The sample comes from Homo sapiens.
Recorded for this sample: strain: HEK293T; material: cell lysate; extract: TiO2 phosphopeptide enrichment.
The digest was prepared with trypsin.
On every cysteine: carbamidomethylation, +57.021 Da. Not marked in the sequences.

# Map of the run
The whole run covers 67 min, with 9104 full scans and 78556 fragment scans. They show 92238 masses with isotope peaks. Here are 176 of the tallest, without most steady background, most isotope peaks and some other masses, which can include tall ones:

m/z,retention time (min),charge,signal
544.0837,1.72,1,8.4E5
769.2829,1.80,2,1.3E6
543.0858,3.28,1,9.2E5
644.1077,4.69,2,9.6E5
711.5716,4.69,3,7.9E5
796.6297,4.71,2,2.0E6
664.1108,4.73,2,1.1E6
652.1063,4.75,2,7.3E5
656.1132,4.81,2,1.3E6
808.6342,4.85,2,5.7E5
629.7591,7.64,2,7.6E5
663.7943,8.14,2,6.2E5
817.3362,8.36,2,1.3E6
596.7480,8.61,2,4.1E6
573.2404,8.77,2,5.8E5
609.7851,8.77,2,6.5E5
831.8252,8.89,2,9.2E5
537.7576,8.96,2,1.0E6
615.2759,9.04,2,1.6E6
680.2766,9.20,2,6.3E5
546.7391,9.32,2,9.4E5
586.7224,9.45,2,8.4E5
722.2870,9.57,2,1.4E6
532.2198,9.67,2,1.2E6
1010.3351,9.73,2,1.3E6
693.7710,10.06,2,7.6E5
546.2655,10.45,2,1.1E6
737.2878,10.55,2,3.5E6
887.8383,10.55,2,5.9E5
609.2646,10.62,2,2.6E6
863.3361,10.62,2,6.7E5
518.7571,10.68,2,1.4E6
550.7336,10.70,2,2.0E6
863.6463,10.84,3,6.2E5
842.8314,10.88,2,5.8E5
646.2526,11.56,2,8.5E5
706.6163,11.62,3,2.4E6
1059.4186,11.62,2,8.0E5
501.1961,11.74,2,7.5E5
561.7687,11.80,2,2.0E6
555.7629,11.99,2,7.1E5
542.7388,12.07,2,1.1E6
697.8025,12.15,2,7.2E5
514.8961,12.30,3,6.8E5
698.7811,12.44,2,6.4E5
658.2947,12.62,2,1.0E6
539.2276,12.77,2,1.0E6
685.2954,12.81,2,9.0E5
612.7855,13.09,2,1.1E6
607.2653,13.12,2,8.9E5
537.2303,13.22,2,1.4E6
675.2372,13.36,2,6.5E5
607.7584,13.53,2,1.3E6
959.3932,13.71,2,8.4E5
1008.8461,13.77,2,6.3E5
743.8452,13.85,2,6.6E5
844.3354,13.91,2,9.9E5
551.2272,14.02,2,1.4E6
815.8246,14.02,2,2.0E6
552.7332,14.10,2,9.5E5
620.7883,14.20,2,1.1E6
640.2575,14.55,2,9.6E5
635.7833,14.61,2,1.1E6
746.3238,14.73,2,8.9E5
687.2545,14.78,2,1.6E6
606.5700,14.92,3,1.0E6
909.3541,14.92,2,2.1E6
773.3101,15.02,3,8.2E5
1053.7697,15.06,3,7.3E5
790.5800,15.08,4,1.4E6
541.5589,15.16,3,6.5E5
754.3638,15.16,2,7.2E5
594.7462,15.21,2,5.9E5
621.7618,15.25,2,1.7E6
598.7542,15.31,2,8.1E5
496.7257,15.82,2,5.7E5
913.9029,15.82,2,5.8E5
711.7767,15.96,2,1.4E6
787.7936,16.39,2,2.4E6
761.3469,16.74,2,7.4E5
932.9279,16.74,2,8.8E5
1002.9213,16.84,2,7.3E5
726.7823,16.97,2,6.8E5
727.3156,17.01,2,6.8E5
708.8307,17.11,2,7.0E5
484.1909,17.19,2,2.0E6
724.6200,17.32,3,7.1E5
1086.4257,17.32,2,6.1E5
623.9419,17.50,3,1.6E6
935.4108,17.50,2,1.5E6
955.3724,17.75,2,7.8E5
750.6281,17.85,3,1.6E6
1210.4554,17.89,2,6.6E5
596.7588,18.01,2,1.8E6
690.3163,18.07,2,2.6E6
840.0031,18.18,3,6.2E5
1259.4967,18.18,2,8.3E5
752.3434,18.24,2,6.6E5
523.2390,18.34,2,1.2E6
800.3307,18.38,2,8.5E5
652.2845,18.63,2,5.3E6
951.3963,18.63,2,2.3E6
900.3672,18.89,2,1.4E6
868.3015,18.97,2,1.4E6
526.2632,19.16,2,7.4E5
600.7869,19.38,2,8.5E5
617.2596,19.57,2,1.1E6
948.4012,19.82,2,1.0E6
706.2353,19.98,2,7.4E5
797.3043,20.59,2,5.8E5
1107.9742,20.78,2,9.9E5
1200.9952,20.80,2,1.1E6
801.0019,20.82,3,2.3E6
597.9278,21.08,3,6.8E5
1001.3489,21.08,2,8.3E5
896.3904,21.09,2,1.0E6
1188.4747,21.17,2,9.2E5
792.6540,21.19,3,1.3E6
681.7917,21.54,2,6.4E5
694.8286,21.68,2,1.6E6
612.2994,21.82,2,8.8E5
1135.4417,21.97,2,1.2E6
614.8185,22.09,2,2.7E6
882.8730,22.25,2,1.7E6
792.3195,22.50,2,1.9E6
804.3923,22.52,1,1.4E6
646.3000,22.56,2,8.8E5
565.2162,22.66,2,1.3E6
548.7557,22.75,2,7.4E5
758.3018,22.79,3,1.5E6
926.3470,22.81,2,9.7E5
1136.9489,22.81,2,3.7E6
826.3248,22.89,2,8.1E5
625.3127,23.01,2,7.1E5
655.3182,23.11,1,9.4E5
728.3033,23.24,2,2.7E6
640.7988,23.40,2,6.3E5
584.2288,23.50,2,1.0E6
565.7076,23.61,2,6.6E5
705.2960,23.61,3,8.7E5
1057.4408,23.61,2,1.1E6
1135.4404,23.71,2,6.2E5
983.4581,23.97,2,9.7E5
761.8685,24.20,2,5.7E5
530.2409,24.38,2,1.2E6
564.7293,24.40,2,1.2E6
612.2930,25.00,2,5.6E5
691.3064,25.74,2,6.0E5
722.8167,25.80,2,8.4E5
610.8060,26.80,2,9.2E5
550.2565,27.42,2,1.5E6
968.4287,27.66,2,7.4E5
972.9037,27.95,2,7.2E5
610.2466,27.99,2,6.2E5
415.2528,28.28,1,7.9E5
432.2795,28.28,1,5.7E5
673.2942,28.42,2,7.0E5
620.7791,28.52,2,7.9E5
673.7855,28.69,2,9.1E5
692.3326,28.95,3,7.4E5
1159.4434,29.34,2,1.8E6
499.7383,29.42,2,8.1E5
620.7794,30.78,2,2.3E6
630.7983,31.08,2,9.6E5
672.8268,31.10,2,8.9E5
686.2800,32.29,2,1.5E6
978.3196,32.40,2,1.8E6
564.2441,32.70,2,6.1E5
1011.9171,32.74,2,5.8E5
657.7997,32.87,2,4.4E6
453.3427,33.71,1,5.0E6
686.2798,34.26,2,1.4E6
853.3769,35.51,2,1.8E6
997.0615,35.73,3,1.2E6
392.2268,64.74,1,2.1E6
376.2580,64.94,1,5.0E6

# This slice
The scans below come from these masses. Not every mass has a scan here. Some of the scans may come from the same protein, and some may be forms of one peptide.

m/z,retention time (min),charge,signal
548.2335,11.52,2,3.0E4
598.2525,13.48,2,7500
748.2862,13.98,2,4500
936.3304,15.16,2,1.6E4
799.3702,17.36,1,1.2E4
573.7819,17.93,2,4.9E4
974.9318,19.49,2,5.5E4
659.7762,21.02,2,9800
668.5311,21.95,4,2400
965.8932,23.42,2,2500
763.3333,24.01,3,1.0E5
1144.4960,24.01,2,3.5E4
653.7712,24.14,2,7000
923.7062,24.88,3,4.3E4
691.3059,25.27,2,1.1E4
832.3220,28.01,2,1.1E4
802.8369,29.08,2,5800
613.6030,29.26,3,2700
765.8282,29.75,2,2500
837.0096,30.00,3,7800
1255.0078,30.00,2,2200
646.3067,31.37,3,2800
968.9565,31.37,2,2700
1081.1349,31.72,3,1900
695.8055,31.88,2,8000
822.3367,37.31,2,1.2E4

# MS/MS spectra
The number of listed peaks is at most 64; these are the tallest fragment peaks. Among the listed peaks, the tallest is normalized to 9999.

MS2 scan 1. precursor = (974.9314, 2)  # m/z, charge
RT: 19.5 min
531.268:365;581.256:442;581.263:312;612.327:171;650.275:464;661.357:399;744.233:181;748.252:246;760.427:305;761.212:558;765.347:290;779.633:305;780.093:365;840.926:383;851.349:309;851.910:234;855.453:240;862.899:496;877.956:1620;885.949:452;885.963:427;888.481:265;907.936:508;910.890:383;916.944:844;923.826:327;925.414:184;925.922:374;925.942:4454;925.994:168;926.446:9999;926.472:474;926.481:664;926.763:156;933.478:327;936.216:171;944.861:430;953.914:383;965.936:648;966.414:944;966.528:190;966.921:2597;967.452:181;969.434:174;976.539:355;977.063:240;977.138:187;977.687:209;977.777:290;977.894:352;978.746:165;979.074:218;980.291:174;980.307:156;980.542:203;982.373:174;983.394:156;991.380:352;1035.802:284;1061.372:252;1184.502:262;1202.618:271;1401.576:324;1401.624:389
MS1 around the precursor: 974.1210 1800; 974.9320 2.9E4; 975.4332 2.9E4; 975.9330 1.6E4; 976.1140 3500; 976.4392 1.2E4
Top candidate: TRS(+79.97)RS(+79.97)PESQVIGENTK
Posterior probability: 70%
Not ruled out: T(+79.97)RSRS(+79.97)PESQVIGENTK, probability 15%
Too few site-determining ions to place the modification firmly.
Peak annotations for the first candidate: 581.256 [b4]; 650.275 [b5-H3PO4]; 661.357 [y6]; 748.252 [b5]; 760.427 [y7]; 851.349 [b14^2+]; 888.481 [y8]; 925.942 [precursor-H3PO4^2+]; 965.936 [precursor-H2O^2+]; 966.414 [precursor-NH3^2+]; 1061.372 [b8]; 1401.576 [b11]

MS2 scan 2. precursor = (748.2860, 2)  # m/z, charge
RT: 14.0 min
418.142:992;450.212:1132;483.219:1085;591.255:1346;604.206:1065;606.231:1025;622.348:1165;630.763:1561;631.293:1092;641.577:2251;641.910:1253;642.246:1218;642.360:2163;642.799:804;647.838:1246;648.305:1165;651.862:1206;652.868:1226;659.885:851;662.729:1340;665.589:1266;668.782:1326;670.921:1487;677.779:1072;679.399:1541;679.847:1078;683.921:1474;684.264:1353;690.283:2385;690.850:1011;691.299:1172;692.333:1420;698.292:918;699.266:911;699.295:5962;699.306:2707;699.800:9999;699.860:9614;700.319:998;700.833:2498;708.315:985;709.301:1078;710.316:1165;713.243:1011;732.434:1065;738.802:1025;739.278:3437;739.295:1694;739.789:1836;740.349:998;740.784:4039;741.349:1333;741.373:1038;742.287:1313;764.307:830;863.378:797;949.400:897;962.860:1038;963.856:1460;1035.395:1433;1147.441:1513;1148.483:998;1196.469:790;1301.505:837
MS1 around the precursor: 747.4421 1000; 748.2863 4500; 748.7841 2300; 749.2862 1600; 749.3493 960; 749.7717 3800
Top candidate: HLS(+79.97)EGTNSY(+79.97)ATR
Posterior probability: 45%
Not ruled out: HLS(+79.97)EGTNS(+79.97)YATR, probability 20%; HLS(+79.97)EGT(+79.97)NSYATR, probability 10%; HLS(+79.97)EGTNSYAT(+79.97)R, probability 5%
Too few site-determining ions to place the modification firmly.
Peak annotations for the first candidate: 418.142 [b3]; 604.206 [b5]; 630.763 [y11-H3PO4^2+]; 699.295 [precursor-H3PO4^2+]; 699.800 [precursor-H3PO4^2+ M+1]; 739.278 [precursor-H2O^2+]; 1147.441 [y10-H3PO4]

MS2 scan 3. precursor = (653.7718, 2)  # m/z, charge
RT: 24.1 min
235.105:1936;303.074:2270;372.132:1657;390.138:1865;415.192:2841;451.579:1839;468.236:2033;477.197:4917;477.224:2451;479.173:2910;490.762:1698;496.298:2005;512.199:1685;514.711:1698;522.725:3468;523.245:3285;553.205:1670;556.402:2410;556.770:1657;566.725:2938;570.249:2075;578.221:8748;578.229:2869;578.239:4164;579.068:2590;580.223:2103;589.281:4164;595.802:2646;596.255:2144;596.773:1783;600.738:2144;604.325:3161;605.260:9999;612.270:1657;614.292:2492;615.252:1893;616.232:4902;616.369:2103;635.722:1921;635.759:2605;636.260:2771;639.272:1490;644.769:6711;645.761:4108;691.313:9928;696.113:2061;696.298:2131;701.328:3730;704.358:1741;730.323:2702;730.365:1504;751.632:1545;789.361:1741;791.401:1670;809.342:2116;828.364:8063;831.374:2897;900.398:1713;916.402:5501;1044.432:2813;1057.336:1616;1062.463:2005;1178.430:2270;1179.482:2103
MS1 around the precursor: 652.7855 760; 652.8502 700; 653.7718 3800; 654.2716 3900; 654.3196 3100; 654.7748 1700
Top candidate: DFESHITSY(+79.97)K
Posterior probability: 99%
Not ruled out: none
Peak annotations: 235.105 [a2]; 372.132 [y2-H2O]; 390.138 [y2]; 479.173 [b4]; 522.725 [y8^2+]; 578.221 [y4]; 596.255 [y9^2+]; 616.232 [b5]; 644.769 [precursor-H2O^2+]; 691.313 [y5]; 828.364 [y6]; 1044.432 [y8]

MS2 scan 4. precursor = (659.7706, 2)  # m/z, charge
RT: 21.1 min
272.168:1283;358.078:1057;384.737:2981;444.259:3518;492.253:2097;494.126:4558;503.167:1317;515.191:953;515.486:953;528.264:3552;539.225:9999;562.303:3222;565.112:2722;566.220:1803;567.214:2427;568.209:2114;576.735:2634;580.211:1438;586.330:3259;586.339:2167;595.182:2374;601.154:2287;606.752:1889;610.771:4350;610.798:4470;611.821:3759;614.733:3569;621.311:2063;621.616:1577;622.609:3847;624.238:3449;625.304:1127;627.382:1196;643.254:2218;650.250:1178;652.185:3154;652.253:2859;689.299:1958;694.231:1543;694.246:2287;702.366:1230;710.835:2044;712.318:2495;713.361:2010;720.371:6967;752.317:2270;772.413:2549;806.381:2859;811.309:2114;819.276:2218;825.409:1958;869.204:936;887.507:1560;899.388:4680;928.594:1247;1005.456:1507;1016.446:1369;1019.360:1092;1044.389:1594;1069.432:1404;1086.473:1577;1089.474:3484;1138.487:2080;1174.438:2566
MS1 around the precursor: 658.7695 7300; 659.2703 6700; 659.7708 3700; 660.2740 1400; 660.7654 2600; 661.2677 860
Top candidate: YSY(+79.97)ISYSNNK
Posterior probability: 50%
Not ruled out: YS(+79.97)YISYSNNK, probability 35%
Too few site-determining ions to place the modification firmly.
Peak annotations for the first candidate: 494.126 [b3]; 610.771 [precursor-H3PO4^2+]; 625.304 [y5]; 694.246 [b5]; 712.318 [y6]; 825.409 [y7]

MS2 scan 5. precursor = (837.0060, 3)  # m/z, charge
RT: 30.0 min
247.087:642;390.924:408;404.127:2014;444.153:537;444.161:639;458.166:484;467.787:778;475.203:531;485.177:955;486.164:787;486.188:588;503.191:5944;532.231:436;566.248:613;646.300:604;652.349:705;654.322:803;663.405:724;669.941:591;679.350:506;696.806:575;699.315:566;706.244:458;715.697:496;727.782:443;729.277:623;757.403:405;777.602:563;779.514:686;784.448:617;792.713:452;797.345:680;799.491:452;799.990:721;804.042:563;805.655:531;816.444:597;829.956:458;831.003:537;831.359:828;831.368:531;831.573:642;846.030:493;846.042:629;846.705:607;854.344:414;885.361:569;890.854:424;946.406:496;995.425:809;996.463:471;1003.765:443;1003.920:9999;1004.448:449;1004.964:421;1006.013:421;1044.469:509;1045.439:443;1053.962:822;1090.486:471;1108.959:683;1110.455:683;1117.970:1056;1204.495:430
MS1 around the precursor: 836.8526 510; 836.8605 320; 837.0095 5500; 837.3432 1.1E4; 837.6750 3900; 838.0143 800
Top candidate: NCEVPEEPEDEDLVHPTY(+79.97)EK
Posterior probability: 85%
Not ruled out: NCEVPEEPEDEDLVHPT(+79.97)YEK, probability 5%
Too few site-determining ions to place the modification firmly.
Peak annotations for the first candidate: 247.087 [a2]; 404.127 [b3]; 485.177 [b4-H2O]; 486.164 [b4-NH3]; 503.191 [b4]; 729.277 [b6]; 831.003 [precursor-H2O^3+]; 854.344 [y6]; 890.854 [y14^2+]; 1003.920 [y16^2+]; 1108.959 [y18-H2O^2+]; 1117.970 [y18^2+]

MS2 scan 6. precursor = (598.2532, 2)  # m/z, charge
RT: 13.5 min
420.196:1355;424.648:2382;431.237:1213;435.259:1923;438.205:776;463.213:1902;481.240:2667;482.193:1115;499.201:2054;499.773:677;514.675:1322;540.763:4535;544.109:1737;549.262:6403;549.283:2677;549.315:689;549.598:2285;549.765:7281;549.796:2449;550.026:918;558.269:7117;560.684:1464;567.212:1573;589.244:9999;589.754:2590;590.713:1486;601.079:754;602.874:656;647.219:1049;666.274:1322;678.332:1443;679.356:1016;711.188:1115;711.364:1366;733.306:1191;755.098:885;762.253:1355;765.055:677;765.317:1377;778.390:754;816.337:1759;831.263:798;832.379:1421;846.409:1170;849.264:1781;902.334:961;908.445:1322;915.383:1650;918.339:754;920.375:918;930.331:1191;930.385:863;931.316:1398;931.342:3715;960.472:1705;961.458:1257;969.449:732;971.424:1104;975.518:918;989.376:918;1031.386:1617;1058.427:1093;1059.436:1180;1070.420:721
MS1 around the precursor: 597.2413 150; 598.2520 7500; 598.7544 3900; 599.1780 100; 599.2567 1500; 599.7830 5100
Top candidate: HNS(+79.97)VEDSVTK
Posterior probability: 99%
Not ruled out: none
Peak annotations: 420.196 [b4-H3PO4]; 549.262 [precursor-H3PO4^2+]; 549.283 [y5]; 589.244 [precursor-H2O^2+]; 647.219 [b5]; 678.332 [y6]; 762.253 [b6]; 831.263 [b7-H2O]; 846.409 [y8-H3PO4]; 849.264 [b7]; 930.331 [b8-H2O]; 931.316 [b8-NH3]; 960.472 [y9-H3PO4]; 1031.386 [b9-H2O]; 1058.427 [y9]; 1059.436 [y9 M+1]

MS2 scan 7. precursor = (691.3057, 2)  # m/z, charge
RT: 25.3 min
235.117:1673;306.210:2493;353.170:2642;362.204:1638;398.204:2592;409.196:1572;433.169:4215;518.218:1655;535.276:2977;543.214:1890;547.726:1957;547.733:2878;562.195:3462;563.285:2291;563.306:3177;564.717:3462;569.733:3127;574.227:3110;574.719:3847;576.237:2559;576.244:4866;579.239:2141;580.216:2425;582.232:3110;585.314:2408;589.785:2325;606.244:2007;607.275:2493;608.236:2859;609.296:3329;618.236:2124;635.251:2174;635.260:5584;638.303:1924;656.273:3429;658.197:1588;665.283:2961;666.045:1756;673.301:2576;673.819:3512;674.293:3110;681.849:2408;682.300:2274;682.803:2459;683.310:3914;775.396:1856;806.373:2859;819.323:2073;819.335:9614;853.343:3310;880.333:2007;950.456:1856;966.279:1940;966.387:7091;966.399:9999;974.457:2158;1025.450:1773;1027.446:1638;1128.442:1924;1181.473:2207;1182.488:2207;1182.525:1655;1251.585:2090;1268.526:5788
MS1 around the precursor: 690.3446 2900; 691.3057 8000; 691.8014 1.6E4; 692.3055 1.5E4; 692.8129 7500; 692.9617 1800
Top candidate: LSSQFENSVY(+79.97)K
Posterior probability: 99%
Not ruled out: none
Peak annotations: 398.204 [b4-H2O]; 547.733 [y8^2+]; 563.285 [b5]; 576.244 [y4]; 682.300 [precursor-H2O^2+]; 682.803 [precursor-H2O^2+ M+1]; 683.310 [precursor-H2O^2+ M+2]; 806.373 [b7]; 819.323 [y6]; 966.399 [y7]; 974.457 [b9-H2O]; 1268.526 [y10]

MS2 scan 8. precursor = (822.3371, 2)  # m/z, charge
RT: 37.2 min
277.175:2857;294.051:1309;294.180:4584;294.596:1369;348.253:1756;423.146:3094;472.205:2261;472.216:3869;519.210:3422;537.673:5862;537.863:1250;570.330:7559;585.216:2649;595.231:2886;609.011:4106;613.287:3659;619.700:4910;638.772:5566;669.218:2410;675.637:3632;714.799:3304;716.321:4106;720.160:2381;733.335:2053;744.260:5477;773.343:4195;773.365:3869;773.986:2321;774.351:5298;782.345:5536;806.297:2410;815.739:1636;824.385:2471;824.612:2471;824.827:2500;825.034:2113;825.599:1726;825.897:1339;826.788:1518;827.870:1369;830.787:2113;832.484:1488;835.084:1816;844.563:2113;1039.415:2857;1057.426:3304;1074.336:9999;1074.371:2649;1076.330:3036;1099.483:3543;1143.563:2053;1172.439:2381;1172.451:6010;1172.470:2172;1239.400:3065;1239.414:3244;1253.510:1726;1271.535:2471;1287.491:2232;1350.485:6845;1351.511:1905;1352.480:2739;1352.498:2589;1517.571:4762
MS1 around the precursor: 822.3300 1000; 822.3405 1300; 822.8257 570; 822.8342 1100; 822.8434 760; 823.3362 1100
Top candidate: (+42.01)-GTRDDEY(+79.97)DYLFK
Posterior probability: 90%
Not ruled out: none
Peak annotations: 294.180 [y2]; 472.216 [b4]; 537.673 [b8^2+]; 570.330 [y4]; 773.343 [precursor-H3PO4^2+]; 1039.415 [y7-H2O]; 1057.426 [y7]; 1074.336 [b8]; 1172.451 [y8]; 1287.491 [y9]; 1350.485 [b10]

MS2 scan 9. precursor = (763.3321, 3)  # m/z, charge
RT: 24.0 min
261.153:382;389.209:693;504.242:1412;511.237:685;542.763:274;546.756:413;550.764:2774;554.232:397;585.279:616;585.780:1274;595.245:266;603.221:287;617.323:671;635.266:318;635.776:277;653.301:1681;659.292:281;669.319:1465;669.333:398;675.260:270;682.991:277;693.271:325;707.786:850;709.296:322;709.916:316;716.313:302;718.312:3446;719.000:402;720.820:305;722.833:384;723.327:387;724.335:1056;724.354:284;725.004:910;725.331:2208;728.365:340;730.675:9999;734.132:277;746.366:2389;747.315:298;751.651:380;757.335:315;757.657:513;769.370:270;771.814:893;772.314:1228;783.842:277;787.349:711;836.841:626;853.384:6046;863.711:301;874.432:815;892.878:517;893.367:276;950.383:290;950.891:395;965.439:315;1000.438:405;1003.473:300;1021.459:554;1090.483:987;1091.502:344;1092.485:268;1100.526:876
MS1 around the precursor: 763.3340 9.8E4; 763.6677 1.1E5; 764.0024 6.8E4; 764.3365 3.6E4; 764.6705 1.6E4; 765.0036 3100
Top candidate: SGGSGHAVAEPAS(+79.97)PEQELDQNK
Posterior probability: 99%
Not ruled out: none
Peak annotations: 261.153 [y2]; 389.209 [y3]; 504.242 [y4]; 511.237 [b12^2+]; 550.764 [y9^2+]; 554.232 [b7]; 585.279 [y10-H3PO4^2+]; 617.323 [y5]; 653.301 [b8]; 669.319 [y12-H3PO4^2+]; 707.786 [b15^2+]; 709.296 [y12-H2O^2+]; 718.312 [y12^2+]; 722.833 [b16-H3PO4^2+]; 724.335 [b9]; 728.365 [y6-H2O]; 730.675 [precursor-H3PO4^3+]; 746.366 [y6]; 757.335 [precursor-H2O^3+]; 757.657 [precursor-NH3^3+]; 769.370 [y14-H3PO4^2+]; 771.814 [b16^2+]; 772.314 [b16^2+ M+1]; 787.349 [b17-H3PO4^2+]; 853.384 [b10]; 874.432 [y7]; 892.878 [b18^2+]; 950.383 [b19^2+]; 950.891 [b19^2+ M+1]; 965.439 [b20-H3PO4^2+]; 1000.438 [y18^2+]; 1003.473 [y8]; 1021.459 [b12]; 1090.483 [b13-H3PO4]; 1092.485 [y21-NH3^2+]; 1100.526 [y9]

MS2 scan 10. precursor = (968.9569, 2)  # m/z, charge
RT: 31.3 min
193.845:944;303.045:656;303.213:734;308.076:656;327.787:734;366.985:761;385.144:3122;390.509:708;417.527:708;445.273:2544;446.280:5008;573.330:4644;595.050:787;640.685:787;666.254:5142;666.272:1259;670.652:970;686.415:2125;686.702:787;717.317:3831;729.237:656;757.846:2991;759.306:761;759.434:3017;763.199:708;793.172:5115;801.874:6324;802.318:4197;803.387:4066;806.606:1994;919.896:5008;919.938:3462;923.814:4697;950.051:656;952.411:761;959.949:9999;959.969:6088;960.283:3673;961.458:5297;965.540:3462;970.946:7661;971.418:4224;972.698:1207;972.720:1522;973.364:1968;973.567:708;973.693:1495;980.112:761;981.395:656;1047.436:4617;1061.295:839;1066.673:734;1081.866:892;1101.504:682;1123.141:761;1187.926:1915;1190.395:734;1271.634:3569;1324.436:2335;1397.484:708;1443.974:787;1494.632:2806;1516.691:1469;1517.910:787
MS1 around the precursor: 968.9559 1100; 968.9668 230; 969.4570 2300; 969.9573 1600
Top candidate: HATIY(+79.97)PTEEELQAVQK
Posterior probability: 90%
Not ruled out: none
Peak annotations: 445.273 [y4]; 573.330 [y5]; 666.254 [b5]; 686.415 [y6]; 757.846 [y12^2+]; 959.949 [precursor-H2O^2+]; 1271.634 [y11]

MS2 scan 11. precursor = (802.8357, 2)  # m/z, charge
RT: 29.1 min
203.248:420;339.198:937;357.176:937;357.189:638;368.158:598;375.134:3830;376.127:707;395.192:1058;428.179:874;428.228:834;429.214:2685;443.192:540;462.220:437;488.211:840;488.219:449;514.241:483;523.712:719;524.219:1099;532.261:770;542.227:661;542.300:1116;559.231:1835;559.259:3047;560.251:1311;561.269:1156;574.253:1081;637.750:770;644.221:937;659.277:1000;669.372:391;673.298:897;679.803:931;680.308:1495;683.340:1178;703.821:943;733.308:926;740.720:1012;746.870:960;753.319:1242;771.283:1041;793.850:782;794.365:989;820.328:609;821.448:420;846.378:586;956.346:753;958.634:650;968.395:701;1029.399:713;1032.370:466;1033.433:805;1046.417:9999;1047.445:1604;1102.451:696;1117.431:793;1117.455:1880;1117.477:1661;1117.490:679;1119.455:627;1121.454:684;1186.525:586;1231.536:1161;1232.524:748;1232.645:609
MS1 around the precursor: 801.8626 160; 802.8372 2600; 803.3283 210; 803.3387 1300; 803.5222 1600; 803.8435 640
Top candidate: MDQIAPESDY(+79.97)SLR
Posterior probability: 90%
Not ruled out: none
Peak annotations: 357.176 [internal-DQI]; 375.134 [b3]; 488.219 [b4]; 523.712 [y8^2+]; 542.227 [b5-NH3]; 559.231 [y9^2+]; 559.259 [b5]; 679.803 [y11^2+]; 680.308 [y11^2+ M+1]; 820.328 [y6]; 1029.399 [y8-NH3]; 1046.417 [y8]; 1117.455 [y9]

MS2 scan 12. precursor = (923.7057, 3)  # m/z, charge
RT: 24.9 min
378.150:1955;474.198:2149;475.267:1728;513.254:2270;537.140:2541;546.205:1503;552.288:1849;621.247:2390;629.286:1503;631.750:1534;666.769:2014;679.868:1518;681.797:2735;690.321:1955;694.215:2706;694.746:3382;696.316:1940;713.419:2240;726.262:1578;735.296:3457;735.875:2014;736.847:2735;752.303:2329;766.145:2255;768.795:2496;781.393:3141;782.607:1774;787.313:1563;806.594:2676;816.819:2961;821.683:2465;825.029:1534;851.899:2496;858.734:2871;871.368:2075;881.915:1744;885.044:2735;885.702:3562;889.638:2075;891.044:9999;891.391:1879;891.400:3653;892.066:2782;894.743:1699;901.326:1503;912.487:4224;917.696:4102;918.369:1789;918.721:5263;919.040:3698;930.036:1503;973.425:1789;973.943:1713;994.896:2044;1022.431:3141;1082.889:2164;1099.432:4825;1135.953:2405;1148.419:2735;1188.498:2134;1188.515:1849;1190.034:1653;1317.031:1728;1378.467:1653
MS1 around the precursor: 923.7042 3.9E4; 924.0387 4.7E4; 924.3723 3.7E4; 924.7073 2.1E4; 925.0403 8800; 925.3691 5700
Top candidate: TRS(+79.97)WDSSS(+79.97)PVDRPEPEAAS(+79.97)PTTR
Posterior probability: 30%
Not ruled out: T(+79.97)RSWDSSS(+79.97)PVDRPEPEAAS(+79.97)PTTR, probability 5%
Too few site-determining ions to place the modification firmly.
Peak annotations for the first candidate: 513.254 [b4-H3PO4]; 696.316 [y12^2+]; 726.262 [b5]; 851.899 [y15^2+]; 891.044 [precursor-H3PO4^3+]; 917.696 [precursor-H2O^3+]; 973.425 [y18-H3PO4^2+]; 1022.431 [y18^2+]; 1099.432 [b19-H3PO4^2+]; 1148.419 [b19^2+]; 1378.467 [b11]

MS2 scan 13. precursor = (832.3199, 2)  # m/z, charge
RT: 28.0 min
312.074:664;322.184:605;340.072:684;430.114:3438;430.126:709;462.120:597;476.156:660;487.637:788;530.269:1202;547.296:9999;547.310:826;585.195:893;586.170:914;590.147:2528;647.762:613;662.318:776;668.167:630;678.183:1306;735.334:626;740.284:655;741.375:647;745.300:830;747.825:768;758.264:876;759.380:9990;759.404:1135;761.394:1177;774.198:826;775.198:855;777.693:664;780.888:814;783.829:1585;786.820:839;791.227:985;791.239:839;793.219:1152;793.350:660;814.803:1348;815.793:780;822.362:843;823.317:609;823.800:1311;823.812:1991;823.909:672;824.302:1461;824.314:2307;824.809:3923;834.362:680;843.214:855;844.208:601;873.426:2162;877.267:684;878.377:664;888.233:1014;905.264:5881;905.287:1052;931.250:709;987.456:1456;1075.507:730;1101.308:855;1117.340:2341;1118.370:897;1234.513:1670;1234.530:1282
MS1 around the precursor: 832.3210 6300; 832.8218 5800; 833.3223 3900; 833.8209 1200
Top candidate: WY(+79.97)CSNNPDPQFR
Posterior probability: 98%
Not ruled out: none
Peak annotations: 322.184 [y2]; 430.114 [b2]; 476.156 [internal-CSNN]; 530.269 [y4-NH3]; 547.296 [y4]; 590.147 [b3]; 662.318 [y5]; 741.375 [y6-H2O]; 759.380 [y6]; 774.198 [b5-NH3]; 791.227 [b5]; 823.317 [precursor-H2O^2+]; 823.812 [precursor-NH3^2+]; 824.314 [precursor-NH3^2+ M+1]; 824.809 [precursor-NH3^2+ M+2]; 873.426 [y7]; 877.267 [a6]; 888.233 [b6-NH3]; 905.264 [b6]; 987.456 [y8]; 1117.340 [b8]; 1234.530 [y10]

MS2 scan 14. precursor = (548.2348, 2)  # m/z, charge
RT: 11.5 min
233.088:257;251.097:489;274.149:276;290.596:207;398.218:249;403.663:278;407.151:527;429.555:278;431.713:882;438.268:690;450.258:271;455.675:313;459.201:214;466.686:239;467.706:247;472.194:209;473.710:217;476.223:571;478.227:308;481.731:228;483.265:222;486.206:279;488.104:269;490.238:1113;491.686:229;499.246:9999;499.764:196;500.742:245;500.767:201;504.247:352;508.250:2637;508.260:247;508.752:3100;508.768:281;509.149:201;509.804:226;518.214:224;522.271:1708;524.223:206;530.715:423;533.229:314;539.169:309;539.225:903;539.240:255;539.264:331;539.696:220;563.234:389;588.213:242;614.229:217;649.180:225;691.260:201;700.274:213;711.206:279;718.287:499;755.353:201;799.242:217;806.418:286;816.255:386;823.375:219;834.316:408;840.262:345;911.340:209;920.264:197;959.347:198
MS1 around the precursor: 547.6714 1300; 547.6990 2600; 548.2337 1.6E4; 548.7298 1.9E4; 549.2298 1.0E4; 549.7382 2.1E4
Top candidate: YSRS(+79.97)PYSR
Posterior probability: 75%
Not ruled out: YS(+79.97)RSPYSR, probability 5%
Too few site-determining ions to place the modification firmly.
Peak annotations for the first candidate: 233.088 [b2-H2O]; 476.223 [b4-H3PO4]; 499.246 [precursor-H3PO4^2+]; 504.247 [y4-H2O]; 522.271 [y4]; 539.225 [precursor-H2O^2+]; 823.375 [b7-H3PO4]; 834.316 [b6]

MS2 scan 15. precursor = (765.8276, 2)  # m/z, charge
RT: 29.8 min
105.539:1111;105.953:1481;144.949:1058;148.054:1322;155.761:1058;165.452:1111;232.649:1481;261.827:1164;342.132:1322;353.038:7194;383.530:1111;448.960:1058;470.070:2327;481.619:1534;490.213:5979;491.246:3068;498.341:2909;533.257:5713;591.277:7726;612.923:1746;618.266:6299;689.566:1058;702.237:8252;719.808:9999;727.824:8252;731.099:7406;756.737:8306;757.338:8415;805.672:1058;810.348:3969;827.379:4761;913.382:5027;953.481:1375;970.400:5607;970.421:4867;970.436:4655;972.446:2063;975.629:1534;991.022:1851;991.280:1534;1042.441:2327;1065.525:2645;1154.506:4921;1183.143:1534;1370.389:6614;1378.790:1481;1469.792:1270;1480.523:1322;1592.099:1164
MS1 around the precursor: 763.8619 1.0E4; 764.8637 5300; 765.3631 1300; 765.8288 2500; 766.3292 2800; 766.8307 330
Top candidate: MNMLAGPQPY(+79.97)GGSK
Posterior probability: 85%
Not ruled out: none
Peak annotations: 490.213 [b4]; 618.266 [b6]; 913.382 [y8]; 970.400 [y9]; 1154.506 [y11]

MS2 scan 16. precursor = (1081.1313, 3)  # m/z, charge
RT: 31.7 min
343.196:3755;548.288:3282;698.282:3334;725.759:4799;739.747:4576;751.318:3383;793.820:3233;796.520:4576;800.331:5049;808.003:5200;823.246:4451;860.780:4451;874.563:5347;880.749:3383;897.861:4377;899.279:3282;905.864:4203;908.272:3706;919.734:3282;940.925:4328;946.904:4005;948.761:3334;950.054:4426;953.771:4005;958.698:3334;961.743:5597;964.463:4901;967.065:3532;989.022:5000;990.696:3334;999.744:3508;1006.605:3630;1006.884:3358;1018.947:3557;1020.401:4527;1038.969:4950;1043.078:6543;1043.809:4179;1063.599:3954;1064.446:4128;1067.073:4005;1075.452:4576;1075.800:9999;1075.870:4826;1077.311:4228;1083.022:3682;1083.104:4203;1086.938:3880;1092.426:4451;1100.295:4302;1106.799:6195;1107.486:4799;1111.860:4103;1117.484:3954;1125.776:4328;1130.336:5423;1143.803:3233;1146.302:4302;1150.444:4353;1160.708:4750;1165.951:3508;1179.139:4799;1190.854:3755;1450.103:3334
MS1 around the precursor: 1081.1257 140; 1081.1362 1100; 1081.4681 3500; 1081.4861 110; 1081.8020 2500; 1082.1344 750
Top candidate: QLTPPEGSSKSEQDQAENEGEDS(+79.97)AVLMER
Posterior probability: 35%
Not ruled out: QLTPPEGS(+79.97)SKSEQDQAENEGEDSAVLMER, probability 10%; QLTPPEGSS(+79.97)KSEQDQAENEGEDSAVLMER, probability 5%
Too few site-determining ions to place the modification firmly.
Peak annotations for the first candidate: 343.196 [b3]; 548.288 [y4]; 967.065 [y26^3+]; 1075.452 [precursor-NH3^3+]; 1450.103 [y26^2+]

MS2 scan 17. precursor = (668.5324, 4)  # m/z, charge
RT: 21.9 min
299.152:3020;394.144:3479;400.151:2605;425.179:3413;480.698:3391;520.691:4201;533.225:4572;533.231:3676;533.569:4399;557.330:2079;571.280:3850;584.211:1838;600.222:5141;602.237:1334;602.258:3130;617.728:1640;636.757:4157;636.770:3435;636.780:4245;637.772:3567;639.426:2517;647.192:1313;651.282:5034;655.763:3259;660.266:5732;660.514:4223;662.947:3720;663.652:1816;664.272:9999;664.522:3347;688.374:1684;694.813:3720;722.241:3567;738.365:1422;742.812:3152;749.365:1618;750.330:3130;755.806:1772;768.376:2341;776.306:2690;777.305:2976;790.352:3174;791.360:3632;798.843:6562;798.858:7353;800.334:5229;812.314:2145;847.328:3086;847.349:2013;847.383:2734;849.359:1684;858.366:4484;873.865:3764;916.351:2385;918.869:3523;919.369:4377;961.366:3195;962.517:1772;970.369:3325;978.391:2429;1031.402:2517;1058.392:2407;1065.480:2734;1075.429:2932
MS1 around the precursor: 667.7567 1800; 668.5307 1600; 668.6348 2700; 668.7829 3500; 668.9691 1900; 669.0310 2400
Top candidate: Y(+79.97)RTTSSANNPNLMYQDECDRR
Posterior probability: 85%
Not ruled out: none
Peak annotations: 480.698 [y7-H2O^2+]; 584.211 [b4-H2O]; 602.237 [b4]; 636.757 [y9^2+]; 664.272 [precursor-NH3^4+]; 664.522 [precursor-NH3^4+ M+1]; 750.330 [y11^2+]; 776.306 [b6]; 798.843 [y12^2+]; 847.328 [b7]; 847.349 [b14^2+]; 961.366 [b8]; 978.391 [y7]; 1058.392 [b9-NH3]; 1075.429 [b9]

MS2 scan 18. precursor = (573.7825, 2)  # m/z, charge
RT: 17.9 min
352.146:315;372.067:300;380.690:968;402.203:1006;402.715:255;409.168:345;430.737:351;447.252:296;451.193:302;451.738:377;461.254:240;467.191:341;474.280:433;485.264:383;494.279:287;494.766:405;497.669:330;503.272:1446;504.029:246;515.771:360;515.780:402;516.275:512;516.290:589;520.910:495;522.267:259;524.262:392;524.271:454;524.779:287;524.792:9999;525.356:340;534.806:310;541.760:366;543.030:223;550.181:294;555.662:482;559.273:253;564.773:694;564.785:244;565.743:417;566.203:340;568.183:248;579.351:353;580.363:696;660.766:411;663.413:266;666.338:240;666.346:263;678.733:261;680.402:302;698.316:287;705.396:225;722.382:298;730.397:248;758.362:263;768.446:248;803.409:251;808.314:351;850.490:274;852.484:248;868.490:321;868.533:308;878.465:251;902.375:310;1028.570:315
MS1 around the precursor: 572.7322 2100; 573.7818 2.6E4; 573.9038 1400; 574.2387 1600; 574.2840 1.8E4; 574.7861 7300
Top candidate: T(+79.97)PTSTPVHVK
Posterior probability: 98%
Not ruled out: none
Peak annotations: 402.203 [b8-H3PO4^2+]; 451.193 [b8^2+]; 451.738 [b9-H3PO4^2+]; 524.792 [precursor-H3PO4^2+]; 550.181 [b5-H2O]; 564.773 [precursor-H2O^2+]; 579.351 [y5]; 666.346 [b7-H3PO4]; 680.402 [y6]; 803.409 [b8-H3PO4]; 850.490 [y8-H2O]; 868.490 [y8]

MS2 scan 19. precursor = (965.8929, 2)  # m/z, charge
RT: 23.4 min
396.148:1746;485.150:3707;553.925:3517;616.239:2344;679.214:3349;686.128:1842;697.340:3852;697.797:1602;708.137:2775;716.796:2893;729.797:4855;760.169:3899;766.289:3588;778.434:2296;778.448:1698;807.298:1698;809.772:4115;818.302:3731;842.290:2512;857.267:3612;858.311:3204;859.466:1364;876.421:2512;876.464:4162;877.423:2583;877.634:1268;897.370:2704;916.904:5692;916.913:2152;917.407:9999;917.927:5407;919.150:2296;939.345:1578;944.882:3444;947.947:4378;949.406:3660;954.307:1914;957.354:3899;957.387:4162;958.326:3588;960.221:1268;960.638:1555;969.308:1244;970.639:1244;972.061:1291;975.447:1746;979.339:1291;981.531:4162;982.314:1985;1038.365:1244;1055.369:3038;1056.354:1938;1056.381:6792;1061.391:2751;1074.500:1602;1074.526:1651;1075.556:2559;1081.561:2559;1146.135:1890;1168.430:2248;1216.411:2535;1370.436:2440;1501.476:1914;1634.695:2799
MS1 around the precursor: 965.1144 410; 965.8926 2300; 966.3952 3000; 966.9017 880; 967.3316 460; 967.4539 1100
Top candidate: HCSTY(+79.97)QPTPPLS(+79.97)PASK
Posterior probability: 55%
Not ruled out: HCSTY(+79.97)QPTPPLSPAS(+79.97)K, probability 10%; HCST(+79.97)YQPTPPLS(+79.97)PASK, probability 10%; HCS(+79.97)TYQPTPPLS(+79.97)PASK, probability 5%
Too few site-determining ions to place the modification firmly.
Peak annotations for the first candidate: 616.239 [b10-H2O^2+]; 778.448 [y8-H3PO4]; 857.267 [b6]; 876.421 [y8]; 877.423 [y8 M+1]; 897.370 [y15^2+]; 916.904 [precursor-H3PO4^2+]; 917.407 [precursor-H3PO4^2+ M+1]; 957.387 [precursor-NH3^2+]; 1055.369 [b8]; 1074.526 [y10]

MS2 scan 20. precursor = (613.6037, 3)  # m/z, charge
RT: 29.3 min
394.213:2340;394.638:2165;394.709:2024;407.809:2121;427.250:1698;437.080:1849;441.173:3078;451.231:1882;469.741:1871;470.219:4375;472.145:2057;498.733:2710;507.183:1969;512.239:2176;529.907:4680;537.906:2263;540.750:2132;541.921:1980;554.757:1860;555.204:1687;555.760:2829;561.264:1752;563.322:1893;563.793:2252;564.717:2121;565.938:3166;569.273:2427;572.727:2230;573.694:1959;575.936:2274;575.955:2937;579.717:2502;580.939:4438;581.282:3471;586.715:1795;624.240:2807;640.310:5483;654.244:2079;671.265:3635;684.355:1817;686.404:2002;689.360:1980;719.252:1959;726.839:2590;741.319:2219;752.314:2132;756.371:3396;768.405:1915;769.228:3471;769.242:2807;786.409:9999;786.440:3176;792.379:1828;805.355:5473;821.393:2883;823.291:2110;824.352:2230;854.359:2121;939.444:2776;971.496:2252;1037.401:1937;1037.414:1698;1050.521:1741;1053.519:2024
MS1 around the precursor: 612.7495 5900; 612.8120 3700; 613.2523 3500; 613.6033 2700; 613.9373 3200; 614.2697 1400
Top candidate: T(+79.97)ESNQEVANPEHYIK
Posterior probability: 55%
Not ruled out: TES(+79.97)NQEVANPEHYIK, probability 35%
Too few site-determining ions to place the modification firmly.
Peak annotations for the first candidate: 580.939 [precursor-H3PO4^3+]; 640.310 [internal-PEHYI]; 671.265 [b6-H3PO4]; 689.360 [y5]; 741.319 [b13-H3PO4^2+]; 756.371 [y13-NH3^2+]; 768.405 [y6-H2O]; 769.242 [b6]; 786.409 [y6]; 971.496 [y8]; 1053.519 [y9-NH3]

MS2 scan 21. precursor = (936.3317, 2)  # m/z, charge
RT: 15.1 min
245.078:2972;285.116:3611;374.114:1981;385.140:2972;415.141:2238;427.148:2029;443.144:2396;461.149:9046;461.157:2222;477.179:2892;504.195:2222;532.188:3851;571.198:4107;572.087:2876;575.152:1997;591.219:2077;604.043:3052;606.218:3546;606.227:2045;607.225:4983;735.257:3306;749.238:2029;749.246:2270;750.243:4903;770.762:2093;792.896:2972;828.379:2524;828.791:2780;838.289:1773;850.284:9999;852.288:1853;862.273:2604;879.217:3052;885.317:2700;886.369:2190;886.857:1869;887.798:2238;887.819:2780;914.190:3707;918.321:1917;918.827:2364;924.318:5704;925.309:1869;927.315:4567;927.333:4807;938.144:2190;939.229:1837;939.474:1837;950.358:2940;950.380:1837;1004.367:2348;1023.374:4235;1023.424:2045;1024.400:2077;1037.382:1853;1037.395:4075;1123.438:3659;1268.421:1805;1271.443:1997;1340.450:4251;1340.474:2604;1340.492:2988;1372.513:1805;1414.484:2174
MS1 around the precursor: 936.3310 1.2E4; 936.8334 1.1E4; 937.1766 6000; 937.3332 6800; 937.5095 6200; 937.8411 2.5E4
Top candidate: SEDEAGCSSVDEESY(+79.97)K
Posterior probability: 90%
Not ruled out: none
Peak annotations: 443.144 [b4-H2O]; 461.149 [b4]; 477.179 [y3]; 504.195 [a5]; 532.188 [b5]; 571.198 [b6-H2O]; 606.218 [y4]; 735.257 [y5]; 749.238 [b7]; 850.284 [y6]; 927.333 [precursor-H2O^2+]; 1004.367 [b10-H2O]; 1123.438 [y9]; 1340.474 [y11]

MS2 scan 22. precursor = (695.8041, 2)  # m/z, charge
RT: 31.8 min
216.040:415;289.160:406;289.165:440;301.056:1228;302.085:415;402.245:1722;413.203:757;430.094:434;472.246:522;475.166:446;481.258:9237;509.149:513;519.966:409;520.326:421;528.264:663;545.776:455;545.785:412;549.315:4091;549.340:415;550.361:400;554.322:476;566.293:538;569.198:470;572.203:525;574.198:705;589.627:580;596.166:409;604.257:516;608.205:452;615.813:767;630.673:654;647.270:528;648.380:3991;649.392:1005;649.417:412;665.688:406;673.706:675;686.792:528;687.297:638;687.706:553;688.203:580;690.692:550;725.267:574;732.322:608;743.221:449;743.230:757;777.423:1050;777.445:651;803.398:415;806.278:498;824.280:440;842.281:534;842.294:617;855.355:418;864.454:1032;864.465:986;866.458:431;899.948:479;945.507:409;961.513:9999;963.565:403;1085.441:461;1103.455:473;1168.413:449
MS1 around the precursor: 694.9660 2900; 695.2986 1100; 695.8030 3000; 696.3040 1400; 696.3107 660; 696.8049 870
Top candidate: Y(+79.97)GEPSEVFINR
Posterior probability: 99%
Not ruled out: none
Peak annotations: 216.040 [a1]; 289.160 [y2]; 301.056 [b2]; 402.245 [y3]; 413.203 [internal-PSEV]; 430.094 [b3]; 472.246 [y8-H2O^2+]; 481.258 [y8^2+]; 509.149 [b4-H2O]; 545.776 [y9^2+]; 549.315 [y4]; 596.166 [b5-H2O]; 648.380 [y5]; 686.792 [precursor-H2O^2+]; 687.297 [precursor-NH3^2+]; 743.230 [b6]; 777.423 [y6]; 824.280 [b7-H2O]; 842.294 [b7]; 864.454 [y7]; 961.513 [y8]

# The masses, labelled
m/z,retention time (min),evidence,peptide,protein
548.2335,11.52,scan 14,YSRS(+79.97)PYSR (uncertain),"SRSF8, if the peptide is right"
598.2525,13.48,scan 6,HNS(+79.97)VEDSVTK,CCNT1
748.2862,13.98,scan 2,HLS(+79.97)EGTNSY(+79.97)ATR (only a guess),"MORC3, if the peptide is right"
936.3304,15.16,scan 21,SEDEAGCSSVDEESY(+79.97)K,RSRC2
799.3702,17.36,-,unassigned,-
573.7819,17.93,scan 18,T(+79.97)PTSTPVHVK,YEATS2
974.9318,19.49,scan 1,TRS(+79.97)RS(+79.97)PESQVIGENTK (site uncertain),ZRANB2
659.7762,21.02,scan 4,YSY(+79.97)ISYSNNK (site uncertain),DCAF5
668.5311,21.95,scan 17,Y(+79.97)RTTSSANNPNLMYQDECDRR,DDX17
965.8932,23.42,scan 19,HCSTY(+79.97)QPTPPLS(+79.97)PASK (uncertain),"SENP6, if the peptide is right"
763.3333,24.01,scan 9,SGGSGHAVAEPAS(+79.97)PEQELDQNK,MKI67
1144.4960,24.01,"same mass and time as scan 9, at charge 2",SGGSGHAVAEPAS(+79.97)PEQELDQNK,MKI67
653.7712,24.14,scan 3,DFESHITSY(+79.97)K,EIF3CL (or a close relative)
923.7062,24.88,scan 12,TRS(+79.97)WDSSS(+79.97)PVDRPEPEAAS(+79.97)PTTR (only a guess),"ZC3HC1, if the peptide is right"
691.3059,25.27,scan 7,LSSQFENSVY(+79.97)K,MORC3
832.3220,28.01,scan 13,WY(+79.97)CSNNPDPQFR,MORC3
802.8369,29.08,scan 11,MDQIAPESDY(+79.97)SLR,MORC3
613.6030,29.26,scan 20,T(+79.97)ESNQEVANPEHYIK (site uncertain),EIF4E
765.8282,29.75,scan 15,MNMLAGPQPY(+79.97)GGSK,TNKS1BP1
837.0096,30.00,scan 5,NCEVPEEPEDEDLVHPTY(+79.97)EK (site uncertain),MORC3
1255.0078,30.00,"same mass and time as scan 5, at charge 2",NCEVPEEPEDEDLVHPTY(+79.97)EK (site uncertain),MORC3
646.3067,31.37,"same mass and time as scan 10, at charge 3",HATIY(+79.97)PTEEELQAVQK,ZFR
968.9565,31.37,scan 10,HATIY(+79.97)PTEEELQAVQK,ZFR
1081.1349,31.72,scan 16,QLTPPEGSSKSEQDQAENEGEDS(+79.97)AVLMER (only a guess),"EIF3CL (or a close relative), if the peptide is right"
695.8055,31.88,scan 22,Y(+79.97)GEPSEVFINR,PSPC1
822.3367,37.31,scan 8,(+42.01)-GTRDDEY(+79.97)DYLFK,RAB11B (or a close relative)

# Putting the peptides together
- Scans 5, 7, 11 and 13: 4 peptides of MORC family CW-type zinc finger protein 3 (MORC3, Q14149). These scans cover residues 240-252, 433-464 and 559-569 of its 939 residues. Scan 2 may belong here too.